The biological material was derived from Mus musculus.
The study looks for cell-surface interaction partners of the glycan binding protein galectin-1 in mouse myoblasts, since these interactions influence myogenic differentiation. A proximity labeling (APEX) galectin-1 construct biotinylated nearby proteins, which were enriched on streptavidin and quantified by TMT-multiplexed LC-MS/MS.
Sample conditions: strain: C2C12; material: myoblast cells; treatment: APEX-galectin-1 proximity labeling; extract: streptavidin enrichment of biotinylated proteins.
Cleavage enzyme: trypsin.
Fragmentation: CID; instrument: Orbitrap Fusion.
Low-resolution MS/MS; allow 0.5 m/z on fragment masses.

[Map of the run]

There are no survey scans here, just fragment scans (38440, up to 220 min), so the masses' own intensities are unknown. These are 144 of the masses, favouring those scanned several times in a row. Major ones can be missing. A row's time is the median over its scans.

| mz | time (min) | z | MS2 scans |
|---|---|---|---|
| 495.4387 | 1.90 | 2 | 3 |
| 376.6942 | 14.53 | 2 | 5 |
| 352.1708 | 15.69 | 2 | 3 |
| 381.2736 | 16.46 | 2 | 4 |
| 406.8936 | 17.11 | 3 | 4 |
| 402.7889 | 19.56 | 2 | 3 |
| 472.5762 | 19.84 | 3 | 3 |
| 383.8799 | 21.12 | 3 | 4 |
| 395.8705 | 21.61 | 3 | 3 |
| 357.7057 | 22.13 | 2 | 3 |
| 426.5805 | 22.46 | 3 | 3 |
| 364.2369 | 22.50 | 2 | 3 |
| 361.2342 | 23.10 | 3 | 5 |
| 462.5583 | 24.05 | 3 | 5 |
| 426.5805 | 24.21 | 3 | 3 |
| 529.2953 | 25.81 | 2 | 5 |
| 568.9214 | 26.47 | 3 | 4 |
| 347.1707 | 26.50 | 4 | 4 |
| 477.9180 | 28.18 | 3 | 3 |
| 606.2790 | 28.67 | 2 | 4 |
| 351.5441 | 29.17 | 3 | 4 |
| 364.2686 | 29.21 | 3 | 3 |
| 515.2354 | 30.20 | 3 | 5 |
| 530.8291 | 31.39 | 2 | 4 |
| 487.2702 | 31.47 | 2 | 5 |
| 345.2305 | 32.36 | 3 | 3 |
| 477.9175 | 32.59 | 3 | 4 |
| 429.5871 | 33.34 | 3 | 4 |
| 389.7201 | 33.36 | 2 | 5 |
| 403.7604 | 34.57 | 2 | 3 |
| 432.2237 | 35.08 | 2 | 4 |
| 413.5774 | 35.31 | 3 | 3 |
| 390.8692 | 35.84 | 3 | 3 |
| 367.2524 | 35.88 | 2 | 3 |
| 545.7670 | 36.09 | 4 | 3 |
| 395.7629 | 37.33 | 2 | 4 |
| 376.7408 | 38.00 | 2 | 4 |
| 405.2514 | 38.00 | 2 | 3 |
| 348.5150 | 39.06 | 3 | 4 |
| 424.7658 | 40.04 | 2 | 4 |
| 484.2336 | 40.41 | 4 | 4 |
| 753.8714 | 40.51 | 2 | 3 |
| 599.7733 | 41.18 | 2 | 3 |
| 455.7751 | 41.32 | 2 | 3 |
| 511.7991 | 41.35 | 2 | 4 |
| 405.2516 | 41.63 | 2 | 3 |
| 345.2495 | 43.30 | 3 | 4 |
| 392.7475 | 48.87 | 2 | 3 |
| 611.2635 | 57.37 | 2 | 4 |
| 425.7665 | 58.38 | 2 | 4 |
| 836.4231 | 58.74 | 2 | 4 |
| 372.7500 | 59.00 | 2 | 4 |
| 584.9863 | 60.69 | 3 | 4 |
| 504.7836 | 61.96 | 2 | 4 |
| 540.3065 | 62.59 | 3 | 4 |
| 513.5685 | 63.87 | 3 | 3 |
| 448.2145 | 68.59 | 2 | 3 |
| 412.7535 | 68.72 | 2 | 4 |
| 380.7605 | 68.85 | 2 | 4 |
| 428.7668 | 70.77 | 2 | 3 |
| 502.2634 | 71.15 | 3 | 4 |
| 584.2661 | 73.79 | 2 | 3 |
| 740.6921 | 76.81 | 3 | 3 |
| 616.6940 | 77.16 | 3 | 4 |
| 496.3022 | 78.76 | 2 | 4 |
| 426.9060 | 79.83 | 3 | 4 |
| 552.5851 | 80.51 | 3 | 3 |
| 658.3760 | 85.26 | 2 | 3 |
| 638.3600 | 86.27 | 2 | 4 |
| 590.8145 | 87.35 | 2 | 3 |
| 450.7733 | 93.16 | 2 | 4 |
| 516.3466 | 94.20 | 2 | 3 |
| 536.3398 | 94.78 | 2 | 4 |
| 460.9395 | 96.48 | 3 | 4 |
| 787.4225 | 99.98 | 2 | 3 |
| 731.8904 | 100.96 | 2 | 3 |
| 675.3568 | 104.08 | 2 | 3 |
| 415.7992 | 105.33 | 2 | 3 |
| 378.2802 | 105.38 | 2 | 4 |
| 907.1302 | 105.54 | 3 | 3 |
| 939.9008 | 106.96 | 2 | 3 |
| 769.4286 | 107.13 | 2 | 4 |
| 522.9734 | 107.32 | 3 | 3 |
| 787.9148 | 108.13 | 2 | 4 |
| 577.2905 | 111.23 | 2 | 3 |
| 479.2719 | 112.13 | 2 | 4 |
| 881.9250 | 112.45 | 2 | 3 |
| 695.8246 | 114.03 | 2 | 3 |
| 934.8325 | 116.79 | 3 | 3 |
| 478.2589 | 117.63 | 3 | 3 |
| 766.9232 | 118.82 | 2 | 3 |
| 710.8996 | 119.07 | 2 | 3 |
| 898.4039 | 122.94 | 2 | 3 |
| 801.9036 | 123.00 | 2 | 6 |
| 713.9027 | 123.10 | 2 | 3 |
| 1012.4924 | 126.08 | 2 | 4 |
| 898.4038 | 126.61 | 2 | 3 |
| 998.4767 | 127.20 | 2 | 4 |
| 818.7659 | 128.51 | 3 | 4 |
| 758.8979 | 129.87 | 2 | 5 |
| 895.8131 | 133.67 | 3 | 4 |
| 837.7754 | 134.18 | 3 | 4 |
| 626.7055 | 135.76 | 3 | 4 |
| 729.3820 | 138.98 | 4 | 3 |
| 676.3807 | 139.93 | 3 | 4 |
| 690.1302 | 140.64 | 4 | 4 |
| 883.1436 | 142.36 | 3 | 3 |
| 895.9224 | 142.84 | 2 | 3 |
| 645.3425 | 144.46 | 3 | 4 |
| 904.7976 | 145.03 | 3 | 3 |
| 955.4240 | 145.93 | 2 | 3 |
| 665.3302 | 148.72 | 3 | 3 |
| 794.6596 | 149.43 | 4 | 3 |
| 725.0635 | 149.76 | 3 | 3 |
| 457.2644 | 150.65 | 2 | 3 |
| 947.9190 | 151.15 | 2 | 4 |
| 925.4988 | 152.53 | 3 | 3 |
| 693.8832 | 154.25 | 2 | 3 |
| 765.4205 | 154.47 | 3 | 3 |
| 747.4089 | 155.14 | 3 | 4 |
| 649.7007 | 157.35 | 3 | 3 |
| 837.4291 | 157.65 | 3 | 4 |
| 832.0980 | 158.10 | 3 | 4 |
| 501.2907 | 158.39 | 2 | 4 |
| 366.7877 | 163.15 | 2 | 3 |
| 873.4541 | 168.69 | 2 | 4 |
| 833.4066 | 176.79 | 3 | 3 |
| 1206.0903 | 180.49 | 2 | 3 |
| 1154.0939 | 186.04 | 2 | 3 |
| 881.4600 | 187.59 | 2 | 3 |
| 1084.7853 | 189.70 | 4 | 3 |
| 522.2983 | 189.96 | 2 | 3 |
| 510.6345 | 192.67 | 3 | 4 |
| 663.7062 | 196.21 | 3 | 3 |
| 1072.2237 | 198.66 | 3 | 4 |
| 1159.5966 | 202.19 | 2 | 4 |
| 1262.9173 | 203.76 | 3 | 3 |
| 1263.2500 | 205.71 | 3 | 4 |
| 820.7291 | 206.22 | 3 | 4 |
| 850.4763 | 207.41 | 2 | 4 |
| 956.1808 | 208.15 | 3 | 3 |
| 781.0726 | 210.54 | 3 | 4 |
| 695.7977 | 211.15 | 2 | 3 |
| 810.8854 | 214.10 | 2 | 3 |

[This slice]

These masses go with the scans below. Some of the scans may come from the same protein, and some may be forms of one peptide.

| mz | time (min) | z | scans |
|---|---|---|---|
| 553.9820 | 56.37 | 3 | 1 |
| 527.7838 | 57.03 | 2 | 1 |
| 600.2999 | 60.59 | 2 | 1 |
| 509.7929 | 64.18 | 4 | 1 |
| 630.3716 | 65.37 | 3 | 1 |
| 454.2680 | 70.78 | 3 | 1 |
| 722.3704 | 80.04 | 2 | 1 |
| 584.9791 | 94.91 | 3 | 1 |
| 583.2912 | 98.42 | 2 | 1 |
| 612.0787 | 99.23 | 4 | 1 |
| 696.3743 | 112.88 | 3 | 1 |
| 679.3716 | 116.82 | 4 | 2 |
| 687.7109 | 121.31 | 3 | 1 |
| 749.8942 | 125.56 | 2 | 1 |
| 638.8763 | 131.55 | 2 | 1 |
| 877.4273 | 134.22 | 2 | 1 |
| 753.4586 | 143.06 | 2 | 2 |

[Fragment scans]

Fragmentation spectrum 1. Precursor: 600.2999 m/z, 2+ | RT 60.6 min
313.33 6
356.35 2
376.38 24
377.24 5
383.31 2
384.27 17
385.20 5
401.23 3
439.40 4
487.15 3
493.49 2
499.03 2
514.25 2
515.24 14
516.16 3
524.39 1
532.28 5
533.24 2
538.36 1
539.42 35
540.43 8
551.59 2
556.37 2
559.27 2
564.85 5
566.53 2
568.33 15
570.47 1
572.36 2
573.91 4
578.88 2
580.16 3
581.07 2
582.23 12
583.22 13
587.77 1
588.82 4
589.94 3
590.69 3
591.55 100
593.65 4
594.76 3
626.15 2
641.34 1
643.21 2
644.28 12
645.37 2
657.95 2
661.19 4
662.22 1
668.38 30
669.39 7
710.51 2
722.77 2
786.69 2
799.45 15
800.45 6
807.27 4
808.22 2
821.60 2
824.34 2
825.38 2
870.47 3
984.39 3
Annotated peaks: y1 +K[TMT6plex] = 376.38, y2 +Y = 539.42, y3 +E = 668.38, y4 +M = 799.45, y5 +A = 870.47, b4 = 401.23, b5 +M = 532.28, b6 +E = 661.19, b7 +Y = 824.34, b4-NH3 = 384.27, b5-NH3 = 515.24, b6-NH3 = 644.28, b7-NH3 = 807.27, p-H2O++ = 591.55, y1 iso1 = 377.24, b4-NH3 iso1 = 385.20, b5-NH3 iso1 = 516.16, b5 iso1 = 533.24, y2 iso1 = 540.43, b6-NH3 iso1 = 645.37, b6 iso1 = 662.22, y3 iso1 = 669.39, y4 iso1 = 800.45, b7-NH3 iso1 = 808.22, b7 iso1 = 825.38
Peptide call: QSNAMEYK[TMT6plex], probability 99%
Protein: Calnexin (Canx, P35564)

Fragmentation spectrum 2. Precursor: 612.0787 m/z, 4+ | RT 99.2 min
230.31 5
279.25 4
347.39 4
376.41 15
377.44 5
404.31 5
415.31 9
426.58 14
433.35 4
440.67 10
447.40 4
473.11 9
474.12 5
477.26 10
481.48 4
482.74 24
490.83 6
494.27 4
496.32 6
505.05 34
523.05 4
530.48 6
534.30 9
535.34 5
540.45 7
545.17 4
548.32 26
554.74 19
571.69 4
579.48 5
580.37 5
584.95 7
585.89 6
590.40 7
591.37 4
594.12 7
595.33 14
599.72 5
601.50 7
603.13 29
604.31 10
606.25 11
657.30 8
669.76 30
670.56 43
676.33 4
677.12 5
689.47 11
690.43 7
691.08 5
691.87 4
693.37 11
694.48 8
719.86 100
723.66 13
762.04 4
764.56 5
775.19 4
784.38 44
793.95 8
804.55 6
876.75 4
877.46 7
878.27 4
Annotated peaks: y1 +K[TMT6plex] = 376.41, y2 +T = 477.26, y3 +E = 606.25, y7++ = 669.76, y8++ +V = 719.86, y9++ +E = 784.38, b4 = 693.37, b5++ +W = 440.67, b6++ +E = 505.05, b7++ +V = 554.74, b12+++ = 657.30, y1 iso1 = 377.44
Peptide call: YDGK[TMT6plex]WEVDEMK[TMT6plex]ETK[TMT6plex], probability 99%
Protein: Calnexin (Canx, P35564)

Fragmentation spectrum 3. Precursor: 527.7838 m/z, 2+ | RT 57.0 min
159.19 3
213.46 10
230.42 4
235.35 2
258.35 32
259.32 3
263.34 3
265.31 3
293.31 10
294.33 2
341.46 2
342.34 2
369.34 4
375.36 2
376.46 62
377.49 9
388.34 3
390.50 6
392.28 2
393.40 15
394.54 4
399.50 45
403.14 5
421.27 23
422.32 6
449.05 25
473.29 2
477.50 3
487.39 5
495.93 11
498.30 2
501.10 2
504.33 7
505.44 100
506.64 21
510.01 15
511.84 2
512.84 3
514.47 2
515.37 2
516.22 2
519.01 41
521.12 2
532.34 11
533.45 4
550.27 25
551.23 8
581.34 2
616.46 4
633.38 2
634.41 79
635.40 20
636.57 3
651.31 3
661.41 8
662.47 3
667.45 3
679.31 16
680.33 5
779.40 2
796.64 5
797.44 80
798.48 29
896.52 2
Annotated peaks: y1 +K[TMT6plex] = 376.46, y2 +E = 505.44, y3 +E = 634.41, y4 +Y = 797.44, y4++ = 399.50, y5 +V = 896.52, y5++ = 449.05, y6++ +G = 477.50, b2 +TG = 159.19, b3 +V = 258.35, b4 +Y = 421.27, b5 +E = 550.27, b6 +E = 679.31, y2-H2O = 487.39, y3-H2O = 616.46, y4-H2O = 779.40, b5-H2O = 532.34, b6-H2O = 661.41, a6 = 651.31, p-H2O++ = 519.01, y1 iso1 = 377.49, b4 iso1 = 422.32, y2 iso1 = 506.64, b5-H2O iso1 = 533.45, b5 iso1 = 551.23, y3 iso1 = 635.40, b6-H2O iso1 = 662.47, b6 iso1 = 680.33, y4 iso1 = 798.48
Peptide call: TGVYEEK[TMT6plex], probability 99%
Protein: Calnexin (Canx, P35564)

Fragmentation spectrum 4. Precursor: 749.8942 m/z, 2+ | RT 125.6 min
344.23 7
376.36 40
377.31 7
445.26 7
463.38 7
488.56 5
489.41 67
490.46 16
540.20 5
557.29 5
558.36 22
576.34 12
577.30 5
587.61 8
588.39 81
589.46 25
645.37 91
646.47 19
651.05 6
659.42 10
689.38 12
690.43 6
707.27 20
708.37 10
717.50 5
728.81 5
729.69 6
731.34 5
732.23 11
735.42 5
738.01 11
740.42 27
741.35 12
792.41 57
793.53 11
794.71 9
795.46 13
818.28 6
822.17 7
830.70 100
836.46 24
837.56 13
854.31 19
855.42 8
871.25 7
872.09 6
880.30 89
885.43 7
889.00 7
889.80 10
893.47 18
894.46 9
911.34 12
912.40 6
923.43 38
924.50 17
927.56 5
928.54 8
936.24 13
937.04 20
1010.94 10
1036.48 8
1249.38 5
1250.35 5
Annotated peaks: y1 +K[TMT6plex] = 376.36, y3 +PD = 588.39, y4 +G = 645.37, y5 +F = 792.41, y6 +M = 923.43, y7 +I = 1036.48, y9++ +YT = 651.05, b5 = 576.34, b6 +M = 707.27, b7 +F = 854.31, b8 +G = 911.34, b3-H2O = 344.23, b4-H2O = 445.26, b6-H2O = 689.38, b8-H2O = 893.47, y1 iso1 = 377.31, b5 iso1 = 577.30, y3 iso1 = 589.46, y4 iso1 = 646.47, b6-H2O iso1 = 690.43, b6 iso1 = 708.37, y5 iso1 = 793.53, b7 iso1 = 855.42, b8-H2O iso1 = 894.46, b8 iso1 = 912.40, y6 iso1 = 924.50
Peptide call: TPYTIMFGPDK[TMT6plex], probability 99%
Protein: Calnexin (Canx, P35564)

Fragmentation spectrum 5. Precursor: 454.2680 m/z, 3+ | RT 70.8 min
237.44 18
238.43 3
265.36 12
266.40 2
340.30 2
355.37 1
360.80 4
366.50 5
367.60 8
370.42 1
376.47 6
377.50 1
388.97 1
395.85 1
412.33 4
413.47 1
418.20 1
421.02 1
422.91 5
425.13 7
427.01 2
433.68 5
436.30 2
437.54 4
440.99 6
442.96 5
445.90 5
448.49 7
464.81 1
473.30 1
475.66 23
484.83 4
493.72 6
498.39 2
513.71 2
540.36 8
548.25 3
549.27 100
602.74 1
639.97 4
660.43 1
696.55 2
Annotated peaks: y1 +K[TMT6plex] = 376.47, y2++ +K[TMT6plex] = 367.60, y4++ +TD = 475.66, y5++ +F = 549.27, b2 +TY = 265.36, b3 +F = 412.33, a2 = 237.44, y1 iso1 = 377.50, b3 iso1 = 413.47
Peptide call: TYFTDK[TMT6plex]K[TMT6plex], probability 95%
Protein: Calnexin (Canx, P35564)

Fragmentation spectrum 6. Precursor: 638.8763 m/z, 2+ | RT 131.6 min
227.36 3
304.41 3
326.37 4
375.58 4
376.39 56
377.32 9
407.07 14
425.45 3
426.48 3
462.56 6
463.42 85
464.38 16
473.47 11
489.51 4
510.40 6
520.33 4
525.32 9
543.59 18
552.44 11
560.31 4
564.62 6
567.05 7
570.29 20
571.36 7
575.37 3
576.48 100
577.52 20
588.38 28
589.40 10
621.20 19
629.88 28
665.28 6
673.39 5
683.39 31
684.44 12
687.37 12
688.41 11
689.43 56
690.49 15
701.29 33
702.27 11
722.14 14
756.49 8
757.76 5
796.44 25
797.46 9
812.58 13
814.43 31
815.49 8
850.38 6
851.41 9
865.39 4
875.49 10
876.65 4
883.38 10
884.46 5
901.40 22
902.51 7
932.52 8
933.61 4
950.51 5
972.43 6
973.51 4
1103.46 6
Annotated peaks: y1 +K[TMT6plex] = 376.39, y2 +S = 463.42, y3 +L = 576.48, y4 +I = 689.43, y5 +W = 875.49, y6 +G = 932.52, y7++ +S = 510.40, y8++ +L = 567.05, b6 = 588.38, b7 +I = 701.29, b8 +L = 814.43, b9 +S = 901.40, b6-H2O = 570.29, b7-H2O = 683.39, b8-H2O = 796.44, b9-H2O = 883.38, a6 = 560.31, a7 = 673.39, p-H2O++ = 629.88, y1 iso1 = 377.32, y2 iso1 = 464.38, b6-H2O iso1 = 571.36, y3 iso1 = 577.52, b6 iso1 = 589.40, b7-H2O iso1 = 684.44, y4 iso1 = 690.49, b7 iso1 = 702.27, b8-H2O iso1 = 797.46, b8 iso1 = 815.49, y5 iso1 = 876.65, b9-H2O iso1 = 884.46, b9 iso1 = 902.51, y6 iso1 = 933.61
Peptide call: GSLSGWILSK[TMT6plex], probability 99%
Protein: Calnexin (Canx, P35564)

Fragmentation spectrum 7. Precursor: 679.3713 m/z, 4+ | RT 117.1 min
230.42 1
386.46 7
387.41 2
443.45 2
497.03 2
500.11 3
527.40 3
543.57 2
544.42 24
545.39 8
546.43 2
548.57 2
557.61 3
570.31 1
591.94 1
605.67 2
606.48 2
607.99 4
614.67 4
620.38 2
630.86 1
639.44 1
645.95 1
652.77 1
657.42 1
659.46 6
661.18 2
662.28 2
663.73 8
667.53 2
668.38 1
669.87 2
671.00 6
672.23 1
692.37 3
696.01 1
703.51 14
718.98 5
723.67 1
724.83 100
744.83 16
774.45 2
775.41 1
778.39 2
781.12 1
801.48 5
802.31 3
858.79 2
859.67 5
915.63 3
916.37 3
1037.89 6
Annotated peaks: y10++ = 744.83, y13++ +IDN = 915.63, y15++ +PM[Oxidation] = 1037.89, y16+++ +P = 724.83, b2 +WK[TMT6plex] = 544.42, b2-NH3 = 527.40, b2 iso1 = 545.39
Peptide call: WK[TMT6plex]PPM[Oxidation]IDNPNYQGIWK[TMT6plex]PR, probability 80%; WK[TMT6plex]P[Oxidation]PMIDNPNYQGIWK[TMT6plex]PR, probability 10%; WK[TMT6plex]PP[Oxidation]MIDNPNYQGIWK[TMT6plex]PR, probability 5%
Protein: Calnexin (Canx, P35564)

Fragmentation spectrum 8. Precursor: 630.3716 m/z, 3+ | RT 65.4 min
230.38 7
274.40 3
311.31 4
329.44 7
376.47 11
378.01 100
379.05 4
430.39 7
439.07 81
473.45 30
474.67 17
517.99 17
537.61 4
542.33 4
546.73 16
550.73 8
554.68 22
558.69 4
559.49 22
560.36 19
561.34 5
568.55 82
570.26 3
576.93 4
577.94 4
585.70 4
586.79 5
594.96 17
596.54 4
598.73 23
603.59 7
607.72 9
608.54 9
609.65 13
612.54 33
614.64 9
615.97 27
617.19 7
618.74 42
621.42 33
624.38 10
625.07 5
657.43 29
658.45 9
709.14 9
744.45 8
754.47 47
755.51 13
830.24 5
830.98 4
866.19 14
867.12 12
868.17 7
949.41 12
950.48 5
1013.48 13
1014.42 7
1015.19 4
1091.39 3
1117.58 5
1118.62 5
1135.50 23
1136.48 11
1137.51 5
Annotated peaks: y1 +K[TMT6plex] = 376.47, y2 +P = 473.45, y4 +PS = 657.43, y5 +P = 754.47, y5++ = 378.01, y8 +AST = 1013.48, b4++ = 439.07, b6++ +AS = 517.99, b7 +T = 1135.50, b7++ = 568.55, b10++ +PPS = 709.14, y3-H2O = 542.33, b3-NH3 = 744.45, b7-H2O = 1117.58, b7-H2O++ = 559.49, p-H2O+++ = 624.38, y4 iso1 = 658.45, y5 iso1 = 755.51, y8 iso1 = 1014.42, b7 iso1 = 1136.48
Peptide call: [TMT6plex]-SK[TMT6plex]SDASTPPSPK[TMT6plex], probability 99%
Protein: Calnexin (Canx, P35564)

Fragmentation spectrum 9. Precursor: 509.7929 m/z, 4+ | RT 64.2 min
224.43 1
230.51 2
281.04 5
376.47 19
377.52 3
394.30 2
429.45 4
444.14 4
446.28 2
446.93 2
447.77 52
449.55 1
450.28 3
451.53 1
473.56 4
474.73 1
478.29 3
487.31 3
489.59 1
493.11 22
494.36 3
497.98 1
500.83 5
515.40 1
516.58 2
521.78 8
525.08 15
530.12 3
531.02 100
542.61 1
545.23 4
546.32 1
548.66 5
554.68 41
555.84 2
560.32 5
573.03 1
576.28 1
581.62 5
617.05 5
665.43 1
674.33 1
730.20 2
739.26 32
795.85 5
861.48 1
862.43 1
Annotated peaks: y1 +K[TMT6plex] = 376.47, y2 +A = 447.77, y3++ +I = 281.04, b9++ = 739.26, b9+++ = 493.11, b10+++ +I = 531.02, b11+++ +A = 554.68, b10-H2O+++ or b10-NH3+++ = 525.08, y1 iso1 = 377.52
Peptide call: AK[TMT6plex]K[TMT6plex]DDTDDEIAK[TMT6plex], probability 98%
Protein: Calnexin (Canx, P35564)

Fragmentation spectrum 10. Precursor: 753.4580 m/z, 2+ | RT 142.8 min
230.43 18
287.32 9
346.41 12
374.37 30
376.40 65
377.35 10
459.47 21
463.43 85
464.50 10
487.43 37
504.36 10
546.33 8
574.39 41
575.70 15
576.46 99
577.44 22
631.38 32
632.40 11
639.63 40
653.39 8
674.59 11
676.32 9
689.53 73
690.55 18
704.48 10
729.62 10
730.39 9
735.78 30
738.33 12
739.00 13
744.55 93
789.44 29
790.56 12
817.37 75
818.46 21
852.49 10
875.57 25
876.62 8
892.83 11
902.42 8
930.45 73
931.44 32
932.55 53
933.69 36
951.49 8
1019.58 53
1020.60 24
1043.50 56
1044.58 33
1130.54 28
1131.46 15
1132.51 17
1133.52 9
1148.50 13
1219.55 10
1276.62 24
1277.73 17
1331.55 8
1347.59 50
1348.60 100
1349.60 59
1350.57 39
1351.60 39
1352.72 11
Relative to scan 6, the neutral mass is about 229.16 Da heavier. Shared peaks include scan 6's y1, y2, y3, y4, y5 and y6. Moved by the same mass: that scan's b6 to 817.37, b7 to 930.45, b8 to 1043.50, b9 to 1130.54.
Annotated peaks: y1 +K[TMT6plex] = 376.40, y2 +S = 463.43, y3 +L = 576.46, y4 +I = 689.53, y5 +W = 875.57, y6 +G = 932.55, y7 +S = 1019.58, y8 +L = 1132.51, y9 +S = 1219.55, b1 +[TMT6plex]-G = 287.32, b2 +S = 374.37, b3 +L = 487.43, b4 +S = 574.39, b5 +G = 631.38, b6 +W = 817.37, b7 +I = 930.45, b8 +L = 1043.50, b9 +S = 1130.54, a2 = 346.41, a3 = 459.47, a4 = 546.33, a7 = 902.42, p-H2O++ = 744.55, y1 iso1 = 377.35, y2 iso1 = 464.50, y3 iso1 = 577.44, b5 iso1 = 632.40, y4 iso1 = 690.55, b6 iso1 = 818.46, y5 iso1 = 876.62, b7 iso1 = 931.44, y6 iso1 = 933.69, y7 iso1 = 1020.60, b8 iso1 = 1044.58, b9 iso1 = 1131.46, y8 iso1 = 1133.52
Peptide call: [TMT6plex]-GSLSGWILSK[TMT6plex], probability 99%
Protein: Calnexin (Canx, P35564)

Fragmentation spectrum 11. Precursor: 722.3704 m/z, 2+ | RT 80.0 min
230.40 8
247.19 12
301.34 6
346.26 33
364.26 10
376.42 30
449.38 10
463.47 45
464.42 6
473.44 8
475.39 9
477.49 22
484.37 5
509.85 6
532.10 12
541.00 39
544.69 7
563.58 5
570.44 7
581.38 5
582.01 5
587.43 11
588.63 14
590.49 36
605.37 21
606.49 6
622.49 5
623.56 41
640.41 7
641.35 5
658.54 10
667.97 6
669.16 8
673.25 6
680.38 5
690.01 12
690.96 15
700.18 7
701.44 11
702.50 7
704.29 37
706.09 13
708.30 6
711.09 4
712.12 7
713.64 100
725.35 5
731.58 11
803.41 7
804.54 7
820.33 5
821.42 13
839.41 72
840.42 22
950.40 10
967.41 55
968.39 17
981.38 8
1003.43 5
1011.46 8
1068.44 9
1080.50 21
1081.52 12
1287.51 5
Annotated peaks: y1 +K[TMT6plex] = 376.42, y2 +S = 463.47, y3 +C[Carbamidomethyl] = 623.56, y5 +DT = 839.41, y6 +Q = 967.41, y6++ = 484.37, y7 +L = 1080.50, y7++ = 541.00, y8++ +V = 590.49, b3 +YTV = 364.26, b4 +L = 477.49, b5 +Q = 605.37, b7 +DT = 821.42, b8 +C[Carbamidomethyl] = 981.38, b9 +S = 1068.44, y6-NH3 = 950.40, y6-H2O++ = 475.39, b2-H2O = 247.19, b3-H2O = 346.26, b5-H2O = 587.43, b7-H2O = 803.41, a4 = 449.38, p-H2O++ = 713.64, y2 iso1 = 464.42, y5 iso1 = 840.42, y6 iso1 = 968.39, y7 iso1 = 1081.52
Peptide call: YTVLQDTC[Carbamidomethyl]SK[TMT6plex], probability 99%
Protein: Collagen alpha-2(V) chain (Col5a2, Q3U962)

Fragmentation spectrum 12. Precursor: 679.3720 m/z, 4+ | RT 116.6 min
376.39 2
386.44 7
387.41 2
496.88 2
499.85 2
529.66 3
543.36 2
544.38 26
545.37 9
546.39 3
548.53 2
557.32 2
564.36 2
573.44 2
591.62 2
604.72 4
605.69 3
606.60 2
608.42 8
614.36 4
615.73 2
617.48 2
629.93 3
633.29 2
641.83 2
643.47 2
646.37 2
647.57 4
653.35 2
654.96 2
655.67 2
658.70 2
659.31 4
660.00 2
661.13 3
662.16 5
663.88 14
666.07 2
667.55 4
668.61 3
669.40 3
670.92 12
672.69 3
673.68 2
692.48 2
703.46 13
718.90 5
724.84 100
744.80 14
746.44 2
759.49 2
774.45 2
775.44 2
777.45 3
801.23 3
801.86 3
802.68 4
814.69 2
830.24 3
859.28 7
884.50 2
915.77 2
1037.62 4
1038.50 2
Annotated peaks: y10++ = 744.80, y15++ = 1037.62, y16+++ +P = 724.84, b2 +WK[TMT6plex] = 544.38, b2 iso1 = 545.37
Peptide call: WK[TMT6plex]PPM[Oxidation]IDNPNYQGIWK[TMT6plex]PR, probability 90%; WK[TMT6plex]PP[Oxidation]MIDNPNYQGIWK[TMT6plex]PR, probability 5%
Protein: Calnexin (Canx, P35564)

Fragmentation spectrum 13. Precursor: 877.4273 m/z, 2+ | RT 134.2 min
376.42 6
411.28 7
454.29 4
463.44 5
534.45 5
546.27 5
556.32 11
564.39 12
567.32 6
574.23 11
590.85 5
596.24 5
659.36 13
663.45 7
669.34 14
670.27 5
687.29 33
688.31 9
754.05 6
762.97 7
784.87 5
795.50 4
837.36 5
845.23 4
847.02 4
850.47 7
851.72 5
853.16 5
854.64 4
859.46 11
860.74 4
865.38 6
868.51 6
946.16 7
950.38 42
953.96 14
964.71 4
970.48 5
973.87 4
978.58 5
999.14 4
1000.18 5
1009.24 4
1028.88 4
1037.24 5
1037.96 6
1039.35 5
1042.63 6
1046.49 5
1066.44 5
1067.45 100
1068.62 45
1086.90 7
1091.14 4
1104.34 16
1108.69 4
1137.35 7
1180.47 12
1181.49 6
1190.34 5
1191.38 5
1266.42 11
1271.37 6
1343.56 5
Annotated peaks: y1 +K[TMT6plex] = 376.42, y2 +S = 463.44, y3 +T = 564.39, y4 +V = 663.45, y6 +C[Carbamidomethyl]F = 970.48, y7 +P = 1067.45, y7++ = 534.45, y8++ +L = 590.85, y10++ +YY = 754.05, b3 +SC[Carbamidomethyl]Y = 411.28, b4 +Y = 574.23, b5 +L = 687.29, b4-H2O = 556.32, b5-H2O = 669.34, a4 = 546.27, a5 = 659.36, p-H2O++ = 868.51, b5 iso1 = 688.31, y7 iso1 = 1068.62
Peptide call: SC[Carbamidomethyl]YYLPC[Carbamidomethyl]FVTSK[TMT6plex], probability 99%
Protein: Metalloproteinase inhibitor 3 (Timp3, P39876)

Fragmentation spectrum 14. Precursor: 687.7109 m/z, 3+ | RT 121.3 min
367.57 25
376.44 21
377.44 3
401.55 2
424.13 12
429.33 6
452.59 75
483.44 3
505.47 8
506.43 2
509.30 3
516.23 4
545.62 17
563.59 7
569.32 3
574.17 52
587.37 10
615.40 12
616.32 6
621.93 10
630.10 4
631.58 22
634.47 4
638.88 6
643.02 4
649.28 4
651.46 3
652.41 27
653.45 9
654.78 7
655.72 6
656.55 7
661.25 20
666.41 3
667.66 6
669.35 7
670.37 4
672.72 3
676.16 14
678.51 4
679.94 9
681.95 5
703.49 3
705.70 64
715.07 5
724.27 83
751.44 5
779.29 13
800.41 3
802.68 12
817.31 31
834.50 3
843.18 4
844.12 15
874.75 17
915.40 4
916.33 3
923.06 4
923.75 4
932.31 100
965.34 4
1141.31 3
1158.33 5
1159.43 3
Annotated peaks: y1 +K[TMT6plex] = 376.44, y2++ +K[TMT6plex] = 367.57, y3++ +L = 424.13, y4++ +G = 452.59, y5++ +W = 545.62, y6++ +G = 574.17, y7++ +D = 631.58, y9++ +AN = 724.27, y10++ +W = 817.31, y11++ +D = 874.75, y12++ +D = 932.31, y12+++ = 621.93, b4 = 429.33, b5 +W = 615.40, b7 +AN = 800.41, b8 +D = 915.40, a5 = 587.37, y1 iso1 = 377.44, b5 iso1 = 616.32, b8 iso1 = 916.33
Peptide call: VVDDWANDGWGLK[TMT6plex]K[TMT6plex], probability 99%
Protein: Calnexin (Canx, P35564)

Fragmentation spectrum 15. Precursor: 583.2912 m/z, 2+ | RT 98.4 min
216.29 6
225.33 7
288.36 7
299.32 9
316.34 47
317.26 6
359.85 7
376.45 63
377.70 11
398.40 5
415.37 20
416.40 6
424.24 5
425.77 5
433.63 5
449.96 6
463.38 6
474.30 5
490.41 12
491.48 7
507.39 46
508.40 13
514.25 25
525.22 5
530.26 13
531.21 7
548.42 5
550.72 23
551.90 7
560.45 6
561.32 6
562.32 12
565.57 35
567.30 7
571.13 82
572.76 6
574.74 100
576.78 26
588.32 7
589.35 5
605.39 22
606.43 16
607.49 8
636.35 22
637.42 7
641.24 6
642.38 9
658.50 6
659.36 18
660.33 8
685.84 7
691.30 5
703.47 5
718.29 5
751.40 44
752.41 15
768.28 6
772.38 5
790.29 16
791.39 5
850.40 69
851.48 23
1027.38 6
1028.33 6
Annotated peaks: y2 +MK[TMT6plex] = 507.39, y3 +E = 636.35, y4 +D = 751.40, y5 +V = 850.40, y5++ = 425.77, b2 +WE = 316.34, b3 +V = 415.37, b4 +D = 530.26, b5 +E = 659.36, b6 +M = 790.29, b5-H2O = 641.24, b6-H2O = 772.38, y1 or y4++ = 376.45, y6++ or y2-NH3 = 490.41, p-H2O++ = 574.74, b3 iso1 = 416.40, y2 iso1 = 508.40, y3 iso1 = 637.42, b5 iso1 = 660.33, y4 iso1 = 752.41, b6 iso1 = 791.39, y5 iso1 = 851.48
Peptide call: WEVDEMK[TMT6plex], probability 99%
Protein: Calnexin (Canx, P35564)

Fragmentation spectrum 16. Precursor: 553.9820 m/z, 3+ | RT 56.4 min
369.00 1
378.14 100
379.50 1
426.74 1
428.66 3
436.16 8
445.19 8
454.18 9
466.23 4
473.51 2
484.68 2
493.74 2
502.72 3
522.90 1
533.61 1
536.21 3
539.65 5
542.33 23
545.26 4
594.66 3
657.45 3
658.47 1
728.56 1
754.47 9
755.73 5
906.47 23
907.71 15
Compared with scan 8, the neutral mass is about 229.17 Da lighter. The peaks in common include scan 8's y2, y4, y5 and y5++. Shifted by that mass, divided by the ion's charge: that scan's b7 to 906.47, b7++ to 454.18.
Annotated peaks: y2 +PK[TMT6plex] = 473.51, y4 +PS = 657.45, y5 +P = 754.47, y5++ = 378.14, b7 = 906.47, b7++ = 454.18, b8++ +P = 502.72, y4 iso1 = 658.47
Peptide call: SK[TMT6plex]SDASTPPSPK[TMT6plex], probability 80%
Protein: Calnexin (Canx, P35564), if the peptide is right

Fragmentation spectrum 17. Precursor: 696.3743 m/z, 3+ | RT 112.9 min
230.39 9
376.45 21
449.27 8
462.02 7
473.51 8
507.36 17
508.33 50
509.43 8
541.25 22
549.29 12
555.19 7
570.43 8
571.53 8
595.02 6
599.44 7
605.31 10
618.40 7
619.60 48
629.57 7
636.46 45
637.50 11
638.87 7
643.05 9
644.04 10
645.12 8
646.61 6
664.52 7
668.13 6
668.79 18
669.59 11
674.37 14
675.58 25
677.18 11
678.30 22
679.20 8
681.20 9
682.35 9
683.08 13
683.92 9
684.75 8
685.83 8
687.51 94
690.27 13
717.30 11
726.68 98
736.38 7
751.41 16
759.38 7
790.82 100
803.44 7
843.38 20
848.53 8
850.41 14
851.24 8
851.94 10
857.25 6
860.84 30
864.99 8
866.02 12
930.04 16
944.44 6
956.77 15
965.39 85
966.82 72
Compared with scan 15, this peptide measures about 921.53 Da heavier. Recurring here: scan 15's y2, y3, y4 and y5.
Annotated peaks: y2 +MK[TMT6plex] = 507.36, y3 +E = 636.46, y4 +D = 751.41, y5 +V = 850.41, b2 +[TMT6plex]-YD = 508.33, b4++ +GK[TMT6plex] = 462.02, b6++ +WE = 619.60, b7++ +V = 668.79, b8++ +D = 726.68, y3-H2O = 618.40, y1 or y4++ = 376.45, y9++ or b9++ = 790.82, b2 iso1 = 509.43, y3 iso1 = 637.50, y5 iso1 = 851.24
Peptide call: [TMT6plex]-YDGK[TMT6plex]WEVDEMK[TMT6plex], probability 99%
Protein: Calnexin (Canx, P35564)

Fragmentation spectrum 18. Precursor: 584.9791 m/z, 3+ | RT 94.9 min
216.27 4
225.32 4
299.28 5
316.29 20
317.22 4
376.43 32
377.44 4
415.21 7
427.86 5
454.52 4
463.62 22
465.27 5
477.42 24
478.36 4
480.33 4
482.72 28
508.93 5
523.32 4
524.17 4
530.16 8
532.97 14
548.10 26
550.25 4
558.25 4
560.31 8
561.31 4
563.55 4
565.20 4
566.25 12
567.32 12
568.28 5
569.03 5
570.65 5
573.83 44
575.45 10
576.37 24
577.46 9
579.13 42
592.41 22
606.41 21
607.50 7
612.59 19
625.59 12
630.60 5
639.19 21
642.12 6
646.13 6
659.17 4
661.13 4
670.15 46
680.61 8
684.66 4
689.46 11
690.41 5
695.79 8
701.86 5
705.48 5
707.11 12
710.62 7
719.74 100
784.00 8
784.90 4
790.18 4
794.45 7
Relative to scan 15, this peptide measures about 587.35 Da heavier. Shared peaks include that scan's b2, b3 and b4. Shifted by that mass, divided by the ion's charge: scan 15's y5++ to 719.74 (y8++ here).
Annotated peaks: y1 +K[TMT6plex] = 376.43, y2 +T = 477.42, y3 +E = 606.41, y4++ +K[TMT6plex] = 482.72, y5++ +M = 548.10, y6++ +E = 612.59, y7++ +D = 670.15, y8++ +V = 719.74, y9++ +E = 784.00, b2 +WE = 316.29, b3 +V = 415.21, b4 +D = 530.16, b8++ = 639.19, b9++ +T = 689.46, p-H2O+++ = 579.13, y1 iso1 = 377.44, y2 iso1 = 478.36, y3 iso1 = 607.50
Peptide call: WEVDEMK[TMT6plex]ETK[TMT6plex], probability 99%
Protein: Calnexin (Canx, P35564)

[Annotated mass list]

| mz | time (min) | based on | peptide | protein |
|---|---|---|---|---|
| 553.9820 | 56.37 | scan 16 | SK[TMT6plex]SDASTPPSPK[TMT6plex] (uncertain) | Canx, if the peptide is right |
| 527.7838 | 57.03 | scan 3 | TGVYEEK[TMT6plex] | Canx |
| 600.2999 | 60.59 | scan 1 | QSNAMEYK[TMT6plex] | Canx |
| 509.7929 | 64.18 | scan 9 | AK[TMT6plex]K[TMT6plex]DDTDDEIAK[TMT6plex] | Canx |
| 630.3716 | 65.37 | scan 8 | [TMT6plex]-SK[TMT6plex]SDASTPPSPK[TMT6plex] | Canx |
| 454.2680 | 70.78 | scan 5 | TYFTDK[TMT6plex]K[TMT6plex] | Canx |
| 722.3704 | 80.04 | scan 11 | YTVLQDTC[Carbamidomethyl]SK[TMT6plex] | Col5a2 |
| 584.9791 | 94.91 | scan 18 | WEVDEMK[TMT6plex]ETK[TMT6plex] | Canx |
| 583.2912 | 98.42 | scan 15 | WEVDEMK[TMT6plex] | Canx |
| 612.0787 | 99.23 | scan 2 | YDGK[TMT6plex]WEVDEMK[TMT6plex]ETK[TMT6plex] | Canx |
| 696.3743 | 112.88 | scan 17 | [TMT6plex]-YDGK[TMT6plex]WEVDEMK[TMT6plex] | Canx |
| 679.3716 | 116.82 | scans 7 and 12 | WK[TMT6plex]PPM[Oxidation]IDNPNYQGIWK[TMT6plex]PR (site uncertain) | Canx |
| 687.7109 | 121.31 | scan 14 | VVDDWANDGWGLK[TMT6plex]K[TMT6plex] | Canx |
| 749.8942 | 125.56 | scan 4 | TPYTIMFGPDK[TMT6plex] | Canx |
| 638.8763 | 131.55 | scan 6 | GSLSGWILSK[TMT6plex] | Canx |
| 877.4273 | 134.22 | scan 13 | SC[Carbamidomethyl]YYLPC[Carbamidomethyl]FVTSK[TMT6plex] | Timp3 |
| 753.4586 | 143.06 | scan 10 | [TMT6plex]-GSLSGWILSK[TMT6plex] | Canx |

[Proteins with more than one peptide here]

- Scans 1, 2, 3, 4, 5, 6, 7, 8, 9, 10, 12, 14, 15, 17 and 18: 13 peptides of Calnexin (Canx, P35564). These scans cover residues 47-58, 79-114, 184-194, 212-218, 229-235, 384-401, 447-460 and 509-516 of its 591 residues. Scan 16 may belong here too.